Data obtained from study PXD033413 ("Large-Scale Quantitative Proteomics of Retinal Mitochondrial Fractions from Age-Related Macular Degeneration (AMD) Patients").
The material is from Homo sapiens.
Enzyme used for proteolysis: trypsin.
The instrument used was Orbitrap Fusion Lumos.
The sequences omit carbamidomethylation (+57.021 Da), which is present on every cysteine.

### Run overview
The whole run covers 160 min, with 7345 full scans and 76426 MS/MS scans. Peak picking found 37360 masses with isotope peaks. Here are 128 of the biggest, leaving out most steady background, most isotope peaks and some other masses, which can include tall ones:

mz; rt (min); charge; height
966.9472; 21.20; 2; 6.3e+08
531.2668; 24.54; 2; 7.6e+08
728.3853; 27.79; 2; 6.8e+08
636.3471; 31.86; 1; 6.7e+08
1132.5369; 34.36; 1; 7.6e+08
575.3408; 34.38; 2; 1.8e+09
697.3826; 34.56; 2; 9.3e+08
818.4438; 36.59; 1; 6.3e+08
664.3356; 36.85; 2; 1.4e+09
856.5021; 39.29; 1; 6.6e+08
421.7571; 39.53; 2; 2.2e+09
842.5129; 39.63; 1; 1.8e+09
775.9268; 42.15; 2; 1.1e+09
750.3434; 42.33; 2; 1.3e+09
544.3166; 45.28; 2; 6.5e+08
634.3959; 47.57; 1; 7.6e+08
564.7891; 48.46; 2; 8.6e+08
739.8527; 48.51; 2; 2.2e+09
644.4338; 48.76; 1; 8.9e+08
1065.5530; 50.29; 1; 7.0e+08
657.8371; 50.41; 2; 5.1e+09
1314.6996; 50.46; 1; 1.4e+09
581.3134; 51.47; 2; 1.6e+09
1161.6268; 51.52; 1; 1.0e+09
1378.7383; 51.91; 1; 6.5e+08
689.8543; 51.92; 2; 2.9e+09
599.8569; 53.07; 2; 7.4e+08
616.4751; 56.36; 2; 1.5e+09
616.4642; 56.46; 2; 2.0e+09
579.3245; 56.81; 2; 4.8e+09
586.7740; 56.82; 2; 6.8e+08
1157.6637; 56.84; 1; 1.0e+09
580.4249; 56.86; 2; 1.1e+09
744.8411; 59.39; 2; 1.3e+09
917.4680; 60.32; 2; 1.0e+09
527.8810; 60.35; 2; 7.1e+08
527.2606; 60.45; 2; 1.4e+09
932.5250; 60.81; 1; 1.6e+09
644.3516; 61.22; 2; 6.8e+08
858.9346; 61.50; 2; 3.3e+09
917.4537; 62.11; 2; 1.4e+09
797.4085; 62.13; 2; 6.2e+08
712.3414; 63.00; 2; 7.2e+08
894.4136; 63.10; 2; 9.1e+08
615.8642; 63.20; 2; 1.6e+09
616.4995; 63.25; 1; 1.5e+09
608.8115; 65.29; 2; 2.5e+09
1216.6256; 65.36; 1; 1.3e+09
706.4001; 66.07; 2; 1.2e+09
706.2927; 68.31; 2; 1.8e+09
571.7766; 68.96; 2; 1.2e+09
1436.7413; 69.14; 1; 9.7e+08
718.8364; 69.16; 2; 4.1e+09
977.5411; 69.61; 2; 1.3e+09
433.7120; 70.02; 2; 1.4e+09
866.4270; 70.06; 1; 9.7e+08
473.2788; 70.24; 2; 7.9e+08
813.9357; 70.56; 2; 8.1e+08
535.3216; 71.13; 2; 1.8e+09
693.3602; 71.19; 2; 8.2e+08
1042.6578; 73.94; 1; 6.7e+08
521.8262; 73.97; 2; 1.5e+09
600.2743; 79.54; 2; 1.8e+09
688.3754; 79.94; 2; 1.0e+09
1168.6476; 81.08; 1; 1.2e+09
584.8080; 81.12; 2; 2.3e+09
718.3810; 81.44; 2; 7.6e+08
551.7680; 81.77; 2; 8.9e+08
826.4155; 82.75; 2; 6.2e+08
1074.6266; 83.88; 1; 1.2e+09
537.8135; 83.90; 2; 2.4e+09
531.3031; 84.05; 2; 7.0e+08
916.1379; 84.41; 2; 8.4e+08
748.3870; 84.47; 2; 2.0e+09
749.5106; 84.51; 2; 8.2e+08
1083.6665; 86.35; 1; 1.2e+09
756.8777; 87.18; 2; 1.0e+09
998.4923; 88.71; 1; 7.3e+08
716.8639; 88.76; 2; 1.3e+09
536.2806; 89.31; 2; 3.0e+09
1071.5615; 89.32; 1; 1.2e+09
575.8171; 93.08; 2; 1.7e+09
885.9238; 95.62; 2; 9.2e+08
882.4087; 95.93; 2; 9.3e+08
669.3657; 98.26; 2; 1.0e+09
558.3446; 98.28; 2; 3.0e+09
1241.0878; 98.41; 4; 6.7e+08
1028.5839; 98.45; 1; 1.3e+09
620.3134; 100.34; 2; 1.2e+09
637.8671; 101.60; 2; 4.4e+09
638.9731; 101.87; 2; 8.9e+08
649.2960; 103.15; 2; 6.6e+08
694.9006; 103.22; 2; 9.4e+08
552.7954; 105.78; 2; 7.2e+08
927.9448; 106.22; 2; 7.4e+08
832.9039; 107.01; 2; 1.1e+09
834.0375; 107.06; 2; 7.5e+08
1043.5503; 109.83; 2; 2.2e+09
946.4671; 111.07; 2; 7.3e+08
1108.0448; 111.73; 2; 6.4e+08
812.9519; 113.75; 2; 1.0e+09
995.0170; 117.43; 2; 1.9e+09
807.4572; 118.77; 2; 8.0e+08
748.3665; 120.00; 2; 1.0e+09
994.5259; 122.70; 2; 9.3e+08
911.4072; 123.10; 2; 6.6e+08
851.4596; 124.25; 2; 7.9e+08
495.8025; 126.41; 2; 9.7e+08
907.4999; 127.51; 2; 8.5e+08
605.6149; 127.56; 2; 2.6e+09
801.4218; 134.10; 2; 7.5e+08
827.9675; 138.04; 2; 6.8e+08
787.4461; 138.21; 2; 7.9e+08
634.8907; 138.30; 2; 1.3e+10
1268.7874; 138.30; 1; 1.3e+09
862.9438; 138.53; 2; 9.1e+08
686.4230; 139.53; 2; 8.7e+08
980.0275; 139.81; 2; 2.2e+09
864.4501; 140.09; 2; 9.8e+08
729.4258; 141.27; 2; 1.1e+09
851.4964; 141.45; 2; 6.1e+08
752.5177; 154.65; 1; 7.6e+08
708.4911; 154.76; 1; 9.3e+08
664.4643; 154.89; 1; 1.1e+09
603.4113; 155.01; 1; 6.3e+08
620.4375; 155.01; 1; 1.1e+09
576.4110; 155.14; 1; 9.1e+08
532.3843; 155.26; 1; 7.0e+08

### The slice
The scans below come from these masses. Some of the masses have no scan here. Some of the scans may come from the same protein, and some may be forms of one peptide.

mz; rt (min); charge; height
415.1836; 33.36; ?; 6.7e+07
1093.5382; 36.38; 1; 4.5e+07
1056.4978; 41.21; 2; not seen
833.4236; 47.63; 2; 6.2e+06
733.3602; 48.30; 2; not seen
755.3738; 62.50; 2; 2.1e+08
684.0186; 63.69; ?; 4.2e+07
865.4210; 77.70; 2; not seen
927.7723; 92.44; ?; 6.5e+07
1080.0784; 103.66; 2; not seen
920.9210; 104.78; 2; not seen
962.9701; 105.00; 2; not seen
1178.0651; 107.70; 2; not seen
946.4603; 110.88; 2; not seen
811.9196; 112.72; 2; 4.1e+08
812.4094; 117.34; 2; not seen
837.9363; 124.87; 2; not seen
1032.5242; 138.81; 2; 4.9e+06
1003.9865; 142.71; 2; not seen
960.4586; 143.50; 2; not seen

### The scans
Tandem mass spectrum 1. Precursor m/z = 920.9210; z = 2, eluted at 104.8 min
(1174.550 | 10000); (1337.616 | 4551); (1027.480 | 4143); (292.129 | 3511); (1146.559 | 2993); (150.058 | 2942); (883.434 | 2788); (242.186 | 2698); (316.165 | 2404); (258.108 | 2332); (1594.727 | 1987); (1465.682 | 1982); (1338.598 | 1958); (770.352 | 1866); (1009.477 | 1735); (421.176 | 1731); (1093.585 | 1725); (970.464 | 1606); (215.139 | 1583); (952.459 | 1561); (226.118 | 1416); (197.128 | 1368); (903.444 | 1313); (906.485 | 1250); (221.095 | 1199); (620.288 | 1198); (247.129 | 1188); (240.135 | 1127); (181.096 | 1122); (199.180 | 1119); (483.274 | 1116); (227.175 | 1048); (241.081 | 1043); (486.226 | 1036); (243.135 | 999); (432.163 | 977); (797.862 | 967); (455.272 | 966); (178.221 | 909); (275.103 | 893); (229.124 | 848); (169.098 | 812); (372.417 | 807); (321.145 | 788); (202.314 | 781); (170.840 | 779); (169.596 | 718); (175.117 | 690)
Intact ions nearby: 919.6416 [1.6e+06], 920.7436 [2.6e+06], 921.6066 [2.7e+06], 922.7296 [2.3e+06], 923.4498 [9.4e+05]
What it could be:
#1 VFVHGDDLSGFYQEID (confidence 0.95)
Assigned peaks:
mz,ion
247.129,y2 +ID
483.274,b4
770.352,b7 +GDD
883.434,b8 +L
970.464,b9 +S
1027.480,b10 +G
1174.550,b11 +F
1337.616,b12 +Y
1465.682,b13 +Q
1594.727,b14 +E
797.862,b14(2+)
486.226,y4-18
952.459,b9-18
1009.477,b10-18
1146.559,a11
215.139,int(EI-28)
243.135,int(EI)
258.108,int(QE)
292.129,int(YQ)
421.176,int(YQE)

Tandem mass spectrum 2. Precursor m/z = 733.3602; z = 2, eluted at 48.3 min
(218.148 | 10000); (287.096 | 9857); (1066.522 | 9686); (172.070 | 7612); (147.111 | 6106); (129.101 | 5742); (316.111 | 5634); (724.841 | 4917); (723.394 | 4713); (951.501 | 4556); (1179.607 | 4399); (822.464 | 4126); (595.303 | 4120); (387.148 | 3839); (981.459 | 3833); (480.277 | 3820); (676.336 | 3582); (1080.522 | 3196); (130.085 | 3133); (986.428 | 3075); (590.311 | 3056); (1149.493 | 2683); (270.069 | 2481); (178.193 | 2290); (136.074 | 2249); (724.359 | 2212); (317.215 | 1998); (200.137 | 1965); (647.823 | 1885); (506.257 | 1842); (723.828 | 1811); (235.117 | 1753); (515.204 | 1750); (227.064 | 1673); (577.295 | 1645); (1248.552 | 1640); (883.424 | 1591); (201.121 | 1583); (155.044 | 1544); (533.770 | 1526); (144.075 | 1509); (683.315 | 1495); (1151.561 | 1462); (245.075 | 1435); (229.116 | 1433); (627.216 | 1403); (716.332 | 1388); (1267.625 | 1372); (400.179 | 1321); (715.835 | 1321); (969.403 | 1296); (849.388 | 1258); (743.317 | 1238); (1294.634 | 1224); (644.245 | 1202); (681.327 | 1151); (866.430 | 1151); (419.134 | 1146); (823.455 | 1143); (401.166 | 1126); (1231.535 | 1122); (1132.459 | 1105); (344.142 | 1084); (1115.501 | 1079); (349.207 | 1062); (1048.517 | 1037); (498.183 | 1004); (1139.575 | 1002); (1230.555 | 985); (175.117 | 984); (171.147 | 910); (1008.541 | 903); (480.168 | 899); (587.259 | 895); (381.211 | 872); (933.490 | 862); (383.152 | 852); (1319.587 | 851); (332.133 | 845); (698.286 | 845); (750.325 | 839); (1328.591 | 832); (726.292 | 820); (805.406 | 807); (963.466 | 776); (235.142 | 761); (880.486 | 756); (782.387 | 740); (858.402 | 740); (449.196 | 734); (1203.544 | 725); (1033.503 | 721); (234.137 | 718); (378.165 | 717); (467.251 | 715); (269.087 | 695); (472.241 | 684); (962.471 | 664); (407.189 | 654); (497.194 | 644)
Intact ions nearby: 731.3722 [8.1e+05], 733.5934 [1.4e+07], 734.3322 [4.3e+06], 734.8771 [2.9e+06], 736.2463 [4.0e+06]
What it could be:
#1 NGDLDEVKDYVAK (confidence 0.99)
Assigned peaks:
mz,ion
147.111,y1 +K
218.148,y2 +A
317.215,y3 +V
480.277,y4 +Y
595.303,y5 +D
723.394,y6 +K
822.464,y7 +V
951.501,y8 +E
1066.522,y9 +D
533.770,y9(2+)
1179.607,y10 +L
590.311,y10(2+)
1294.634,y11 +D
647.823,y11(2+)
676.336,y12(2+) +G
172.070,b2 +NG
287.096,b3 +D
400.179,b4 +L
515.204,b5 +D
644.245,b6 +E
743.317,b7 +V
986.428,b9 +KD
1149.493,b10 +Y
1248.552,b11 +V
1319.587,b12 +A
129.101,y1-18
130.085,y1-17
200.137,y2-18
201.121,y2-17
577.295,y5-18
933.490,y8-18
467.251,y8-18(2+)
1048.517,y9-18
155.044,b2-17
269.087,b3-18
270.069,b3-17
383.152,b4-17
497.194,b5-18
498.183,b5-17
627.216,b6-17
726.292,b7-17
969.403,b9-17
1132.459,b10-17
1230.555,b11-18
1231.535,b11-17
144.075,a2
724.841,parent-17(2+)
227.064,int(DE-18)
229.116,int(DL)
245.075,int(DE)
344.142,int(DLD)
378.165,int(DYV)
407.189,int(KDY)
449.196,int(DYVA)
506.257,int(VKDY)
136.074,immonium Y

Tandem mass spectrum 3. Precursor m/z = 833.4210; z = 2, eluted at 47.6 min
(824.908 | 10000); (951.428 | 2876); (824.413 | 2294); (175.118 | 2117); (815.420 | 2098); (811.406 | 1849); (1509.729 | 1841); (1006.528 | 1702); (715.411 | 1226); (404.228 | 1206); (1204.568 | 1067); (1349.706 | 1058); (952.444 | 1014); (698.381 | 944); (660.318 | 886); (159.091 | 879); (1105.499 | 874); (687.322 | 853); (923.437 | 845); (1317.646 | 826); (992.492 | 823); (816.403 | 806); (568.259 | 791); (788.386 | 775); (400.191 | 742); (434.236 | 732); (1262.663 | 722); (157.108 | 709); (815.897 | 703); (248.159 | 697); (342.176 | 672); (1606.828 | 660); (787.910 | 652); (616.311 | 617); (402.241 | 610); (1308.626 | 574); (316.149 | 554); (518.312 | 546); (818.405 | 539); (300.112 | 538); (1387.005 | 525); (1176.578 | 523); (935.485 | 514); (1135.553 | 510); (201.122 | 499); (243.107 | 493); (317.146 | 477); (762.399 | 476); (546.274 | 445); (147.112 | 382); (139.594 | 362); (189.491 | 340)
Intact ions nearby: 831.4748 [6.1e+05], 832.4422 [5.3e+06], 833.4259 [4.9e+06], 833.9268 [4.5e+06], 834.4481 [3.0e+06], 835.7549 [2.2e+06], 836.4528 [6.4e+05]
What it could be:
#1 RCTIEAGYPGVLSSR (confidence 0.99)
Assigned peaks:
mz,ion
175.118,y1 +R
715.411,y7
935.485,y9 +GY
1006.528,y10 +A
1135.553,y11 +E
1349.706,y13 +TI
1509.729,y14 +C
660.318,b5
788.386,b7 +AG
951.428,b8 +Y
1105.499,b10 +PG
1204.568,b11 +V
1317.646,b12 +L
157.108,y1-18
698.381,y7-17
616.311,y12-17(2+)
300.112,b2-17
923.437,a8
1176.578,a11
824.413,parent-18(2+)
824.908,parent-17(2+)
201.122,int(LS)

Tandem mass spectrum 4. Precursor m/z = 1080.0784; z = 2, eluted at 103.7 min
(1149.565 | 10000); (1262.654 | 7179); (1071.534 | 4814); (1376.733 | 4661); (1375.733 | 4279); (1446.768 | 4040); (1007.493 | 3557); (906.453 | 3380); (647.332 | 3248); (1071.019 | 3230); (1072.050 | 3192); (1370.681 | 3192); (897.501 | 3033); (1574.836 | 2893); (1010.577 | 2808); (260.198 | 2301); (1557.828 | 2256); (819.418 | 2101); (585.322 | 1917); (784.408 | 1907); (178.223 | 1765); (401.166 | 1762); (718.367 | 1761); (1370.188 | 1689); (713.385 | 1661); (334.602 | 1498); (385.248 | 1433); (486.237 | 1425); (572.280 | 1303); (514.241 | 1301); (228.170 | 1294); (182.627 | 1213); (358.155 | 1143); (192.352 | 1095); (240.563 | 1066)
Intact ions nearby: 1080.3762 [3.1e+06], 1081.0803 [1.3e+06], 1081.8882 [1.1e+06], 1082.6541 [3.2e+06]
What it could be:
#1 VKDELQALLAATSTAGSQDIK (confidence 0.99)
Assigned peaks:
mz,ion
260.198,y2 +IK
647.332,y6
718.367,y7 +A
819.418,y8 +T
906.453,y9 +S
1007.493,y10 +T
1149.565,y12 +AA
1262.654,y13 +L
1375.733,y14 +L
1446.768,y15 +A
1574.836,y16 +Q
228.170,b2 +VK
585.322,b5 +DEL
713.385,b6 +Q
784.408,b7 +A
897.501,b8 +L
1010.577,b9 +L
1557.828,y16-17
1376.733,y14 13C

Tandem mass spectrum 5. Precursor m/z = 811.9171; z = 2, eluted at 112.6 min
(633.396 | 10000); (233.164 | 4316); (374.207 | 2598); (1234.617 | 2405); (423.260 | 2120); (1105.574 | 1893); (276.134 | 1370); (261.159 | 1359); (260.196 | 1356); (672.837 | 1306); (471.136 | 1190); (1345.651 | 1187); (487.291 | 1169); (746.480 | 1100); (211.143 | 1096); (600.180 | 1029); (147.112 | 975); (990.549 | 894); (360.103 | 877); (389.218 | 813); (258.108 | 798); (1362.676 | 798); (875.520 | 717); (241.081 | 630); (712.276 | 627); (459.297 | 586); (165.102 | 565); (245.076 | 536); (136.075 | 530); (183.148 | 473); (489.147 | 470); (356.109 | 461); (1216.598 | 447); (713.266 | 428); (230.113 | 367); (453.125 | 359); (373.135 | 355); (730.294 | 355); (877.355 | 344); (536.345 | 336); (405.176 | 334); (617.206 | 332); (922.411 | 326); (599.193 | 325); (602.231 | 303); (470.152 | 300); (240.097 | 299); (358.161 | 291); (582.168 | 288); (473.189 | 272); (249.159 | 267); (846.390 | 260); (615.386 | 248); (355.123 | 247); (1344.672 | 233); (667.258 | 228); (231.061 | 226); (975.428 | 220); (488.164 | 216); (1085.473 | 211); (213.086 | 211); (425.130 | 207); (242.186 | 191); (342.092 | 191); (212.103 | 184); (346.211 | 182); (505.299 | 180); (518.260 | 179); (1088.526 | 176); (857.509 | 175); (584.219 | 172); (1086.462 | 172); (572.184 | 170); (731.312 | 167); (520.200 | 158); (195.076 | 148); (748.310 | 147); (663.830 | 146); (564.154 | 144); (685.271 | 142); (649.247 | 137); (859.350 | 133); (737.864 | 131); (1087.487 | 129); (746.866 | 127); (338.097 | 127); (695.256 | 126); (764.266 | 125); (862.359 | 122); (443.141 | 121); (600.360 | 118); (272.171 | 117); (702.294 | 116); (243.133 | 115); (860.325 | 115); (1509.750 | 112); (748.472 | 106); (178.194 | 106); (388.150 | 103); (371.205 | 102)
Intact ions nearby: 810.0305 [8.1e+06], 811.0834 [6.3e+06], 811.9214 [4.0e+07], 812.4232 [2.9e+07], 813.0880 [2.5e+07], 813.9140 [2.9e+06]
What it could be:
#1 LFQEDDEIPLYLK (confidence 0.99)
Assigned peaks:
mz,ion
147.112,y1 +K
260.196,y2 +L
423.260,y3 +Y
536.345,y4 +L
633.396,y5 +P
746.480,y6 +I
875.520,y7 +E
990.549,y8 +D
1105.574,y9 +D
1234.617,y10 +E
1362.676,y11 +Q
1509.750,y12 +F
261.159,b2 +LF
389.218,b3 +Q
518.260,b4 +E
748.310,b6 +DD
877.355,b7 +E
1087.487,b9 +IP
242.186,y2-18
857.509,y7-18
1216.598,y10-18
1344.672,y11-18
672.837,y11-18(2+)
746.866,y12-17(2+)
371.205,b3-18
859.350,b7-18
860.325,b7-17
233.164,a2
183.148,int(IP-28)
211.143,int(IP)
230.113,int(QE-28)
231.061,int(DD)
240.097,int(QE-18)
243.133,int(EI)
245.076,int(ED)
258.108,int(QE)
276.134,int(FQ)
342.092,int(EDD-18)
355.123,int(QED-18)
358.161,int(DEI)
360.103,int(EDD)
373.135,int(QED)
374.207,int(PLY)
405.176,int(FQE)
473.189,int(DDEI)
487.291,int(IPLY)
488.164,int(QEDD)
489.147,int(EDDE)
520.200,int(FQED)
136.075,immonium Y

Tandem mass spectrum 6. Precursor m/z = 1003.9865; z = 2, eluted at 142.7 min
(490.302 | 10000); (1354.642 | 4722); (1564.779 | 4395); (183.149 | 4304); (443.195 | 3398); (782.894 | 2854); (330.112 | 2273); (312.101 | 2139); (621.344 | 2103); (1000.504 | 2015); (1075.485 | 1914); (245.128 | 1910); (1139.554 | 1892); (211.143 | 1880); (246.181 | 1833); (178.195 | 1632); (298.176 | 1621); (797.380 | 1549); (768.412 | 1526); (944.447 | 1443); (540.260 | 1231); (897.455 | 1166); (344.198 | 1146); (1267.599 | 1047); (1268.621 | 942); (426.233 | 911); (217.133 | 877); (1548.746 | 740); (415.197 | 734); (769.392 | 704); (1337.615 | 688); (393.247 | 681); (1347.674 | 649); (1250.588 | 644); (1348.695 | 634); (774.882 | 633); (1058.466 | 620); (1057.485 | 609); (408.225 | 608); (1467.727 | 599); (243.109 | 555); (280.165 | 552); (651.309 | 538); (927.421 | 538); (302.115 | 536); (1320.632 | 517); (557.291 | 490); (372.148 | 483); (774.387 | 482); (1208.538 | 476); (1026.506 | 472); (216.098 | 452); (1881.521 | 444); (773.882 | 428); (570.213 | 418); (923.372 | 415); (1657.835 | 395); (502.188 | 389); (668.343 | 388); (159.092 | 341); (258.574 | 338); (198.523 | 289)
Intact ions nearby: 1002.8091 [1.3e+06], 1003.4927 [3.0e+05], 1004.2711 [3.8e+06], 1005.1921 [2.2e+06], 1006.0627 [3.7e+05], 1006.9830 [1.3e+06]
What it could be: no reliable match

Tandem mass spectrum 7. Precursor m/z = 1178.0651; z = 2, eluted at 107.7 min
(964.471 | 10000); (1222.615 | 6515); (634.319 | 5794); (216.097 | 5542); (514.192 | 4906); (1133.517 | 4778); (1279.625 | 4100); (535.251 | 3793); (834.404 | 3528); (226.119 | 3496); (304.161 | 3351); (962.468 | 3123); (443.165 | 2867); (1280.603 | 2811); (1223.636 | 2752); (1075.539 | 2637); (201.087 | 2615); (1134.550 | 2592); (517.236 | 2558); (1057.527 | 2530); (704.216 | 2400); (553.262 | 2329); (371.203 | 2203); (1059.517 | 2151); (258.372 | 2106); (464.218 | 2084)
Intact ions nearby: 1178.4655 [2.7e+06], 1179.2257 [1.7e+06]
What it could be:
#1 YDGKAVAEQLFGPQAQAENTAF (confidence 0.90)
Assigned peaks:
mz,ion
1133.517,y11
1280.603,y12 +F
464.218,b4
535.251,b5 +A
634.319,b6 +V
834.404,b8 +AE
962.468,b9 +Q
1075.539,b10 +L
1222.615,b11 +F
1279.625,b12 +G
517.236,b5-18
1057.527,b10-18
201.087,int(AE)
216.097,int(NT)
226.119,int(PQ)

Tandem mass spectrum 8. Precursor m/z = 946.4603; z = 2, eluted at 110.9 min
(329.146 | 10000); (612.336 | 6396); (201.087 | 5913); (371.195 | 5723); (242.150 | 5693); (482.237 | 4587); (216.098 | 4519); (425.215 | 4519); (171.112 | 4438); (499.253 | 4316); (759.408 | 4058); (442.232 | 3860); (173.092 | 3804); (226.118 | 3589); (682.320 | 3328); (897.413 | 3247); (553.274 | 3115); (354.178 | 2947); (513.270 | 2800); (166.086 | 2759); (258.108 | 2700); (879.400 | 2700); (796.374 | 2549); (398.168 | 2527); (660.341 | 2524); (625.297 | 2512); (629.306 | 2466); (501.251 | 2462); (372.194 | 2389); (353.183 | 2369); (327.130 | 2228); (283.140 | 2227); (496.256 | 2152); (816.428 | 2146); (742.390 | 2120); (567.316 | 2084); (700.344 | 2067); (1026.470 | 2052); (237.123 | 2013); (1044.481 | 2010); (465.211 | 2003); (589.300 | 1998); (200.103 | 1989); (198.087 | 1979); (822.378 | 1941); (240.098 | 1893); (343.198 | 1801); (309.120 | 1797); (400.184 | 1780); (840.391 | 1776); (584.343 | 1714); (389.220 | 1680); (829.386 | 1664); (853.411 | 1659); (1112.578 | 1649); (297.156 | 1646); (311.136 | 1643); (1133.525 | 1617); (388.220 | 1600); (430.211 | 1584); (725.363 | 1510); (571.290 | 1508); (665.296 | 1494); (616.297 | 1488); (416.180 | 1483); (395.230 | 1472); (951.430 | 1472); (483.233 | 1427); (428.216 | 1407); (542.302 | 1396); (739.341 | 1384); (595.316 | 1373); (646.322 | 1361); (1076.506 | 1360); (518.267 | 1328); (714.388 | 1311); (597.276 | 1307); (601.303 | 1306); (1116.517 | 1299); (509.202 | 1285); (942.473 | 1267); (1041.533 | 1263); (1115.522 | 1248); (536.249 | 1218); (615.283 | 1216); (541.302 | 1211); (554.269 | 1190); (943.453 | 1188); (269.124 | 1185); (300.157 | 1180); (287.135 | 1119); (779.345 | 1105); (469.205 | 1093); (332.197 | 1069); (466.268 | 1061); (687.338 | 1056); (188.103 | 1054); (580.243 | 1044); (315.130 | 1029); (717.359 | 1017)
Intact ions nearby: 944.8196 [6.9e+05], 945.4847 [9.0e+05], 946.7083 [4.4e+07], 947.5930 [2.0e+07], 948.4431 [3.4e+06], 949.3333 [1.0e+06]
Relative to scan 7, the neutral mass is about 463.21 Da lighter. Shared peaks include that scan's y11. Shifted by that mass: that scan's b6 to 171.112 (b2 here), b8 to 371.195 (b4 here), b9 to 499.253 (b5 here), b10 to 612.336 (b6 here), b11 to 759.408 (b7 here).
What it could be:
#1 AVAEQLFGPQAQAENTAF (confidence 0.99)
Assigned peaks:
mz,ion
166.086,y1 +F
237.123,y2 +A
1076.506,y10
1133.525,y11 +G
171.112,b2 +AV
242.150,b3 +A
371.195,b4 +E
499.253,b5 +Q
612.336,b6 +L
759.408,b7 +F
816.428,b8 +G
1041.533,b10 +PQ
1112.578,b11 +A
1115.522,y11-18
1116.517,y11-17
353.183,b4-18
595.316,b6-17
742.390,b7-17
343.198,a4
584.343,a6
269.124,int(NTA-18)
283.140,int(GPQ)
287.135,int(NTA)
297.156,int(PQA)
300.157,int(VAE)
311.136,int(AEQ-18)
315.130,int(AEN)
329.146,int(AEQ)
354.178,int(GPQA)
389.220,int(QLF)
400.184,int(AQAE)
416.180,int(AENT)
425.215,int(PQAQ)
428.216,int(VAEQ)
430.211,int(FGPQ)
442.232,int(AEQL)
496.256,int(PQAQA)
625.297,int(PQAQAE)

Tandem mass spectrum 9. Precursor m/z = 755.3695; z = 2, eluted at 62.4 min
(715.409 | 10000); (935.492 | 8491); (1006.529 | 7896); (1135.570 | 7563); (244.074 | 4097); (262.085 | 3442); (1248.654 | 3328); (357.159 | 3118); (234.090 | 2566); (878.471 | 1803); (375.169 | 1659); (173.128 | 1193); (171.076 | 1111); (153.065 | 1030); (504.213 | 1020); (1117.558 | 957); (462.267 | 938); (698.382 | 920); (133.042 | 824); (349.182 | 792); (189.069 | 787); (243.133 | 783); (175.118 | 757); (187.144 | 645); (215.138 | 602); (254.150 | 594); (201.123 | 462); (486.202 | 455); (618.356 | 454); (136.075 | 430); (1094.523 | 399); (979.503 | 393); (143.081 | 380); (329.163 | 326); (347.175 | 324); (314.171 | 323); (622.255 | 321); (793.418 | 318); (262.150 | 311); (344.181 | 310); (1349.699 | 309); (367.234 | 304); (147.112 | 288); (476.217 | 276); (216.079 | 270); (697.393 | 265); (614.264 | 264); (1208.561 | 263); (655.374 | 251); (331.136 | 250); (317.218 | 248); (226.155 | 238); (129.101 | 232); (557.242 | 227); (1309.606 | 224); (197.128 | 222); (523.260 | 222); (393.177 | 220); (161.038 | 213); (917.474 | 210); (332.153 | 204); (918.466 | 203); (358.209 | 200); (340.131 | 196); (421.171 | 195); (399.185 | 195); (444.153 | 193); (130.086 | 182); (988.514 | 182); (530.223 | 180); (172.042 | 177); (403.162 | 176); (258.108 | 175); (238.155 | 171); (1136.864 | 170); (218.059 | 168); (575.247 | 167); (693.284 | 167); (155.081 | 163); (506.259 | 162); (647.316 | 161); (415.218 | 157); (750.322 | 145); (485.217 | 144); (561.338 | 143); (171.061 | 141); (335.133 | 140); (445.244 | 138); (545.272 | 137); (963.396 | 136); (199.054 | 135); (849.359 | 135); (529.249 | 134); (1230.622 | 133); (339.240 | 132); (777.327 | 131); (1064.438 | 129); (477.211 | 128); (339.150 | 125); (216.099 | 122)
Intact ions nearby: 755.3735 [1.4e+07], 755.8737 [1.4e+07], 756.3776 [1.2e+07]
Against scan 3, this peptide measures about 156.10 Da lighter. The peaks in common include scan 3's y1, y7, y9, y10, y11 and y13. Shifted by that mass: that scan's b5 to 504.213 (b4 here).
What it could be:
#1 CTIEAGYPGVLSSR (confidence 0.99)
Assigned peaks:
mz,ion
175.118,y1 +R
262.150,y2 +S
349.182,y3 +S
462.267,y4 +L
561.338,y5 +V
618.356,y6 +G
715.409,y7 +P
358.209,y7(2+)
878.471,y8 +Y
935.492,y9 +G
1006.529,y10 +A
1135.570,y11 +E
1248.654,y12 +I
1349.699,y13 +T
262.085,b2 +CT
375.169,b3 +I
504.213,b4 +E
575.247,b5 +A
332.153,y3-17
445.244,y4-17
697.393,y7-18
698.382,y7-17
917.474,y9-18
918.466,y9-17
988.514,y10-18
1117.558,y11-18
244.074,b2-18
357.159,b3-18
486.202,b4-18
557.242,b5-18
614.264,b6-18
777.327,b7-18
133.042,a1
234.090,a2
347.175,a3
476.217,a4
155.081,int(PG)
173.128,int(LS-28)
187.144,int(TI-28)
197.128,int(TI-18)
201.123,int(LS)
215.138,int(TI)
243.133,int(IE)
254.150,int(PGV)
258.108,int(EAG)
314.171,int(IEA)
344.181,int(TIE)
367.234,int(PGVL)
415.218,int(TIEA)
421.171,int(EAGY)
136.075,immonium Y

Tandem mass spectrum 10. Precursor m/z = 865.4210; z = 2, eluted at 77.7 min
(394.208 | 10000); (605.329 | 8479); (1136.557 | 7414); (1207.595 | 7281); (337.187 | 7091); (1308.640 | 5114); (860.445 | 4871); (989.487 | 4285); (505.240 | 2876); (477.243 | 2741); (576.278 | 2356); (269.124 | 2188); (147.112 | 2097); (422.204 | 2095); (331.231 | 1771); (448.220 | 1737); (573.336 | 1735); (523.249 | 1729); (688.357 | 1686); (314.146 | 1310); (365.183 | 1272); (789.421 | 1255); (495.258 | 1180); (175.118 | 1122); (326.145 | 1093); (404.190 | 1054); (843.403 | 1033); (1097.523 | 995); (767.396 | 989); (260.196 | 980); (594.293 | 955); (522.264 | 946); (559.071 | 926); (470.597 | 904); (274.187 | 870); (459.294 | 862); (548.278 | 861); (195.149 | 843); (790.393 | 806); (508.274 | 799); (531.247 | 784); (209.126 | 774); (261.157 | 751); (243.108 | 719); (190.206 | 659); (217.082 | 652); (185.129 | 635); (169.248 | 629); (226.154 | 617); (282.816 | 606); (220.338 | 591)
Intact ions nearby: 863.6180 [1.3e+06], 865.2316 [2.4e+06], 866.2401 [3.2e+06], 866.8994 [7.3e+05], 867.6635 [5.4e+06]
What it could be:
#1 GPD[-18.0106]GLTAFEATDNQAIK (confidence 0.80)
#2 something unlisted (confidence 0.20)
Assigned peaks:
mz,ion
147.112,y1 +K
260.196,y2 +I
331.231,y3 +A
459.294,y4 +Q
573.336,y5 +N
688.357,y6 +D
789.421,y7 +T
860.445,y8 +A
989.487,y9 +E
495.258,y9(2+)
1136.557,y10 +F
1207.595,y11 +A
1308.640,y12 +T
422.204,b5
523.249,b6 +T
594.293,b7 +A
404.190,b5-18
505.240,b6-18
576.278,b7-18
394.208,a5
185.129,int(AI)
217.082,int(TD)
243.108,int(NQ)
314.146,int(NQA)
365.183,int(PD[-18.0106]GL)

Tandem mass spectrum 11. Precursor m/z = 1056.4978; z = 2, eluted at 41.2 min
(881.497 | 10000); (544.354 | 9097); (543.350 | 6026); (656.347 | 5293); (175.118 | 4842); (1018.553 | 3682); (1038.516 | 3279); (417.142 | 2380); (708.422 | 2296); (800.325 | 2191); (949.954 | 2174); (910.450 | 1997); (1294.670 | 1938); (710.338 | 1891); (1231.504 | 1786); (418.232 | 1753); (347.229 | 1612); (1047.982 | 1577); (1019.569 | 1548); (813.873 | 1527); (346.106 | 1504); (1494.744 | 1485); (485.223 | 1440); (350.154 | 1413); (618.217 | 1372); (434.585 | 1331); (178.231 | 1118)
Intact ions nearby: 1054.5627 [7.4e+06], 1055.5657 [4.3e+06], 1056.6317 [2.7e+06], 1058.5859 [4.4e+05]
What it could be:
#1 [+42.0106]-GDMANSSIEFHPKPQQQR (confidence 0.90)
Assigned peaks:
mz,ion
175.118,y1 +R
656.347,y5
881.497,y7 +PK
1018.553,y8 +H
1294.670,y10 +EF
346.106,b3 +[+42.0106]-GDM
417.142,b4 +A
618.217,b6 +NS
1231.504,b11
800.325,b8-18
1047.982,parent-17(2+)

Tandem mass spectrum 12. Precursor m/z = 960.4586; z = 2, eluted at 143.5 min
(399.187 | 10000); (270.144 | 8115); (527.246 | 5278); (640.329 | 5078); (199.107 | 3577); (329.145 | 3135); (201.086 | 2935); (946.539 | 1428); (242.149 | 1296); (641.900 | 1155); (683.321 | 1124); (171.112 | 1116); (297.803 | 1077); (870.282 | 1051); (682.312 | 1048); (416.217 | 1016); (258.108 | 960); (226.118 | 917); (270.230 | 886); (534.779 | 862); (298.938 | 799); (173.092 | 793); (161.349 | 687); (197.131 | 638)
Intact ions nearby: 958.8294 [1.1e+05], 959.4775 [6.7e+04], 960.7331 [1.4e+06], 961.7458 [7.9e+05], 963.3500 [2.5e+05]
What it could be:
#1 [+27.9949]-AVAEQLFGPQAQAENTAF (confidence 0.40)
#2 something unlisted (confidence 0.60)
Assigned peaks:
mz,ion
199.107,b2 +[+27.9949]-AV
270.144,b3 +A
399.187,b4 +E
527.246,b5 +Q
640.329,b6 +L
171.112,a2
242.149,a3
173.092,int(TA)
201.086,int(AE)
226.118,int(PQ)
258.108,int(EQ)
329.145,int(AEQ)

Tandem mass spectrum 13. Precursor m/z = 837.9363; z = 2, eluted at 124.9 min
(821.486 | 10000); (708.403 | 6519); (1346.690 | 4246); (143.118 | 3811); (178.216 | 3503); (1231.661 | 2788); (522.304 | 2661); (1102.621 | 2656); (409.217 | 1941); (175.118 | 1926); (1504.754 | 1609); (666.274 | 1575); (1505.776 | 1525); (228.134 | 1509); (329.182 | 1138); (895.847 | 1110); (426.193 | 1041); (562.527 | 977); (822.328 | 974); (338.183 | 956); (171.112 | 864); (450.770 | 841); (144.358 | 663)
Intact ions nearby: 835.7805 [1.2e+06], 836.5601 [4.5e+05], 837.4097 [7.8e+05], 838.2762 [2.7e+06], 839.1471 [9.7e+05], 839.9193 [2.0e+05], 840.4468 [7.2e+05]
What it could be:
#1 GLGTDED[-18.0106]AIISVLAYR (confidence 0.85)
#2 something unlisted (confidence 0.15)
Assigned peaks:
mz,ion
175.118,y1 +R
338.183,y2 +Y
409.217,y3 +A
522.304,y4 +L
708.403,y6 +SV
821.486,y7 +I
1102.621,y10 +D[-18.0106]AI
1231.661,y11 +E
1346.690,y12 +D
1504.754,y14 +GT
171.112,b2 +GL
228.134,b3 +G
329.182,b4 +T
426.193,b5-18
143.118,a2

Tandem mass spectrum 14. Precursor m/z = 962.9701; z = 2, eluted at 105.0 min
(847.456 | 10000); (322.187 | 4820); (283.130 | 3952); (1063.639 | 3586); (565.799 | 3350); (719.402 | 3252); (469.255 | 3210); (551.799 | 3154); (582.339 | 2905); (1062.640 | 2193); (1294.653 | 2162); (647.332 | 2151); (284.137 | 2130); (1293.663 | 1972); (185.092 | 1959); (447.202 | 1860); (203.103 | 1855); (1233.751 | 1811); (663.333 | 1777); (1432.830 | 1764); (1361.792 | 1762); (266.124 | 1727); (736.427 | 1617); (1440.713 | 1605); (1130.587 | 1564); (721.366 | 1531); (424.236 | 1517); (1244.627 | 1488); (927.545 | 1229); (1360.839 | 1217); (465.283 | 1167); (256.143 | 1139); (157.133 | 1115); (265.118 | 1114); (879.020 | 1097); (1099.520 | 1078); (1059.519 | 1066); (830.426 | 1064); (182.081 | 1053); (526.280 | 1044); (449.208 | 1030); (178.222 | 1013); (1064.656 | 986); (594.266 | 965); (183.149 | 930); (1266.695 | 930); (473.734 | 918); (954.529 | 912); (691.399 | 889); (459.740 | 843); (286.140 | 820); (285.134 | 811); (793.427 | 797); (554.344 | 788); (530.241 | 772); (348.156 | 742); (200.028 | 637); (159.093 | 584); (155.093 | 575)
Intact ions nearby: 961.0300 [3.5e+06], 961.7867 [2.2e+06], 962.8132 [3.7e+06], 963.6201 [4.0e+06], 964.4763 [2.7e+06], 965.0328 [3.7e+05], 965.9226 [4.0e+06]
What it could be:
#1 AIHFIHQPWYFTTTY (confidence 0.99)
Assigned peaks:
mz,ion
182.081,y1 +Y
283.130,y2 +T
322.187,b3 +AIH
469.255,b4 +F
582.339,b5 +I
719.402,b6 +H
847.456,b7 +Q
424.236,b7(2+)
1130.587,b9 +PW
565.799,b9(2+)
1293.663,b10 +Y
647.332,b10(2+)
1440.713,b11 +F
265.118,y2-18
830.426,b7-17
157.133,a2
554.344,a5
185.092,int(TT-18)
203.103,int(TT)
256.143,int(PW-28)
266.124,int(HQ)
284.137,int(PW)
285.134,int(HF)
447.202,int(PWY)
526.280,int(FIHQ)
159.093,immonium W

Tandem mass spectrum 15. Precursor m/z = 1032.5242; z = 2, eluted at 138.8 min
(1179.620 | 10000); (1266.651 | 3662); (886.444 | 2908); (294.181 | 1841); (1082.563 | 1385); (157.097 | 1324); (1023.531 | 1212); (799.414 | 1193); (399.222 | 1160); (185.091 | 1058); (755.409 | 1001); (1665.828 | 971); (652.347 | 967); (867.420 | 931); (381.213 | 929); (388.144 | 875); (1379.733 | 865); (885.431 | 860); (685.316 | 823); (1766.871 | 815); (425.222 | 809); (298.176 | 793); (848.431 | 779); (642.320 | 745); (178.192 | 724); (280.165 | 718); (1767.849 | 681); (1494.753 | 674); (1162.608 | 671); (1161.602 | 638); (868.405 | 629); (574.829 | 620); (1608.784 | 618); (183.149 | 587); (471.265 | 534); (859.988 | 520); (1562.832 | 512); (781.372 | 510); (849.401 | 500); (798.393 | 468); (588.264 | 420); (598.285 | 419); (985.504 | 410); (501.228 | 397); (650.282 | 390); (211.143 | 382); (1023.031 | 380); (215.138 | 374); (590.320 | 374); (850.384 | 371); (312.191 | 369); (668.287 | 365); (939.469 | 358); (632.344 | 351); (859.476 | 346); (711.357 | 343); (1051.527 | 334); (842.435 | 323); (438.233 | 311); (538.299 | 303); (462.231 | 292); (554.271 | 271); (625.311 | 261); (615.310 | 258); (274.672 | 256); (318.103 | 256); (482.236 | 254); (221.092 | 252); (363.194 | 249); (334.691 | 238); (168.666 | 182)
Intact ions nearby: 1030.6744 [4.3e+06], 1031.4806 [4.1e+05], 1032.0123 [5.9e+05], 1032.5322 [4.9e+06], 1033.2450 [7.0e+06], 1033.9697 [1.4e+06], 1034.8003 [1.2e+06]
What it could be:
#1 SPITGNDLSPPVSFNLMFK (confidence 0.99)
Assigned peaks:
mz,ion
294.181,y2 +FK
425.222,y3 +M
538.299,y4 +L
652.347,y5 +N
799.414,y6 +F
886.444,y7 +S
985.504,y8 +V
1082.563,y9 +P
1179.620,y10 +P
590.320,y10(2+)
1266.651,y11 +S
1379.733,y12 +L
1494.753,y13 +D
1608.784,y14 +N
1665.828,y15 +G
1766.871,y16 +T
185.091,b2 +SP
298.176,b3 +I
399.222,b4 +T
685.316,b7 +GND
798.393,b8 +L
885.431,b9 +S
1161.602,y10-18
1162.608,y10-17
625.311,y11-17(2+)
280.165,b3-18
381.213,b4-18
438.233,b5-18
668.287,b7-17
781.372,b8-17
867.420,b9-18
868.405,b9-17
157.097,a2
1023.531,parent-18(2+)
183.149,int(PI-28)
211.143,int(PI)
215.138,int(IT)
312.191,int(PIT)
388.144,int(TGND)
462.231,int(SFNL)
598.285,int(PITGND)
642.320,int(PPVSFN)

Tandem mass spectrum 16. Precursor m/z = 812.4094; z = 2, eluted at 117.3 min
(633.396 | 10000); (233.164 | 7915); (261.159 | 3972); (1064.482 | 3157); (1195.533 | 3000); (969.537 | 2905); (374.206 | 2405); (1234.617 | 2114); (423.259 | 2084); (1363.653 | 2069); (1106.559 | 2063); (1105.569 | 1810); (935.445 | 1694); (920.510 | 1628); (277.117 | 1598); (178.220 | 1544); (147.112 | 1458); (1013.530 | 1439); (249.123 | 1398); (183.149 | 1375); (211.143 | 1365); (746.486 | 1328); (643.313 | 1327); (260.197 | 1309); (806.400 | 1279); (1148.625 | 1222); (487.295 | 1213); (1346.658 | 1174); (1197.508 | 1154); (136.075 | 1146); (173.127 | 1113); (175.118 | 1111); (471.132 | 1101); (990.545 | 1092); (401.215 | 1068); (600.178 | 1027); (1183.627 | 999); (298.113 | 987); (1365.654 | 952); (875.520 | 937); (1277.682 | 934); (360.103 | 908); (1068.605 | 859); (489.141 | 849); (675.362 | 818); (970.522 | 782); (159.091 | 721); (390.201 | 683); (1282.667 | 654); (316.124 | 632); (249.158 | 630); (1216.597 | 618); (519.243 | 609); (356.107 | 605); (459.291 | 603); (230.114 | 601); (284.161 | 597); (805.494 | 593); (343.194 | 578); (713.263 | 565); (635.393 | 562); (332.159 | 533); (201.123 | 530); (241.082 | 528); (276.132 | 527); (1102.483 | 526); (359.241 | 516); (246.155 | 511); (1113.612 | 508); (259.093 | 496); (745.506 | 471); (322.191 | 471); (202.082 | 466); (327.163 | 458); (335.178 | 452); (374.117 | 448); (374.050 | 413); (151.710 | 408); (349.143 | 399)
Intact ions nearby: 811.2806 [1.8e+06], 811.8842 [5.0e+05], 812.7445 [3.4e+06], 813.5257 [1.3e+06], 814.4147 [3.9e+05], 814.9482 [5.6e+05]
Compared with scan 5, the neutral mass is about 0.98 Da heavier. Shared peaks include scan 5's y2, y3, y5, y6, y7, y8, y9 and y10. Moved by the same mass: scan 5's b3 to 390.201, b4 to 519.243, y11 to 1363.653.
What it could be:
#1 LFQ[+0.9840]EDDEIPLYLK (confidence 0.99)
Assigned peaks:
mz,ion
147.112,y1 +K
260.197,y2 +L
423.259,y3 +Y
633.396,y5 +PL
746.486,y6 +I
875.520,y7 +E
990.545,y8 +D
1105.569,y9 +D
1234.617,y10 +E
1363.653,y11 +Q[+0.9840]
261.159,b2 +LF
390.201,b3 +Q[+0.9840]
519.243,b4 +E
1216.597,y10-18
233.164,a2
356.107,int(Q[+0.9840]ED-18)
360.103,int(EDD)
374.117,int(Q[+0.9840]ED)
374.206,int(PLY)
489.141,int(Q[+0.9840]EDD)
136.075,immonium Y

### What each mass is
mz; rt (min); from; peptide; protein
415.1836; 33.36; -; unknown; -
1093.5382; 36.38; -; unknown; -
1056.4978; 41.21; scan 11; [+42.0106]-GDMANSSIEFHPKPQQQR; ATP2B3
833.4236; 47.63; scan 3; RCTIEAGYPGVLSSR; RLBP1
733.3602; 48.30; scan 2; NGDLDEVKDYVAK; MTPN
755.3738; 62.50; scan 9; CTIEAGYPGVLSSR; RLBP1
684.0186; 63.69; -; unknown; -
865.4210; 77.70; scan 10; GPD[-18.0106]GLTAFEATDNQAIK (uncertain); MTPN, if the peptide is right
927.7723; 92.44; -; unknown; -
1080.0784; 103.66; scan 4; VKDELQALLAATSTAGSQDIK; SNTA1
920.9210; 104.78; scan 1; VFVHGDDLSGFYQEID; RLBP1
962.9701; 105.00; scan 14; AIHFIHQPWYFTTTY; RLBP1
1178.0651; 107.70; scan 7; YDGKAVAEQLFGPQAQAENTAF; RLBP1
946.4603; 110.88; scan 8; AVAEQLFGPQAQAENTAF; RLBP1
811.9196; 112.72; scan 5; LFQEDDEIPLYLK; COX7A2
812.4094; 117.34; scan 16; LFQ[+0.9840]EDDEIPLYLK; COX7A2
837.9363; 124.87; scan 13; GLGTDED[-18.0106]AIISVLAYR; ANXA4
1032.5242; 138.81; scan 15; SPITGNDLSPPVSFNLMFK; GARS1
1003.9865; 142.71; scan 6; unknown; -
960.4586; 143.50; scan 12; [+27.9949]-AVAEQLFGPQAQAENTAF (only a guess); RLBP1, if the peptide is right

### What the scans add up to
- Scans 1, 3, 7, 8, 9 and 14: 6 peptides of Retinaldehyde-binding protein 1 (RLBP1, P12271). These scans cover residues 137-151, 237-251, 266-281 and 296-317 of its 317 residues. Scan 12 may belong here too.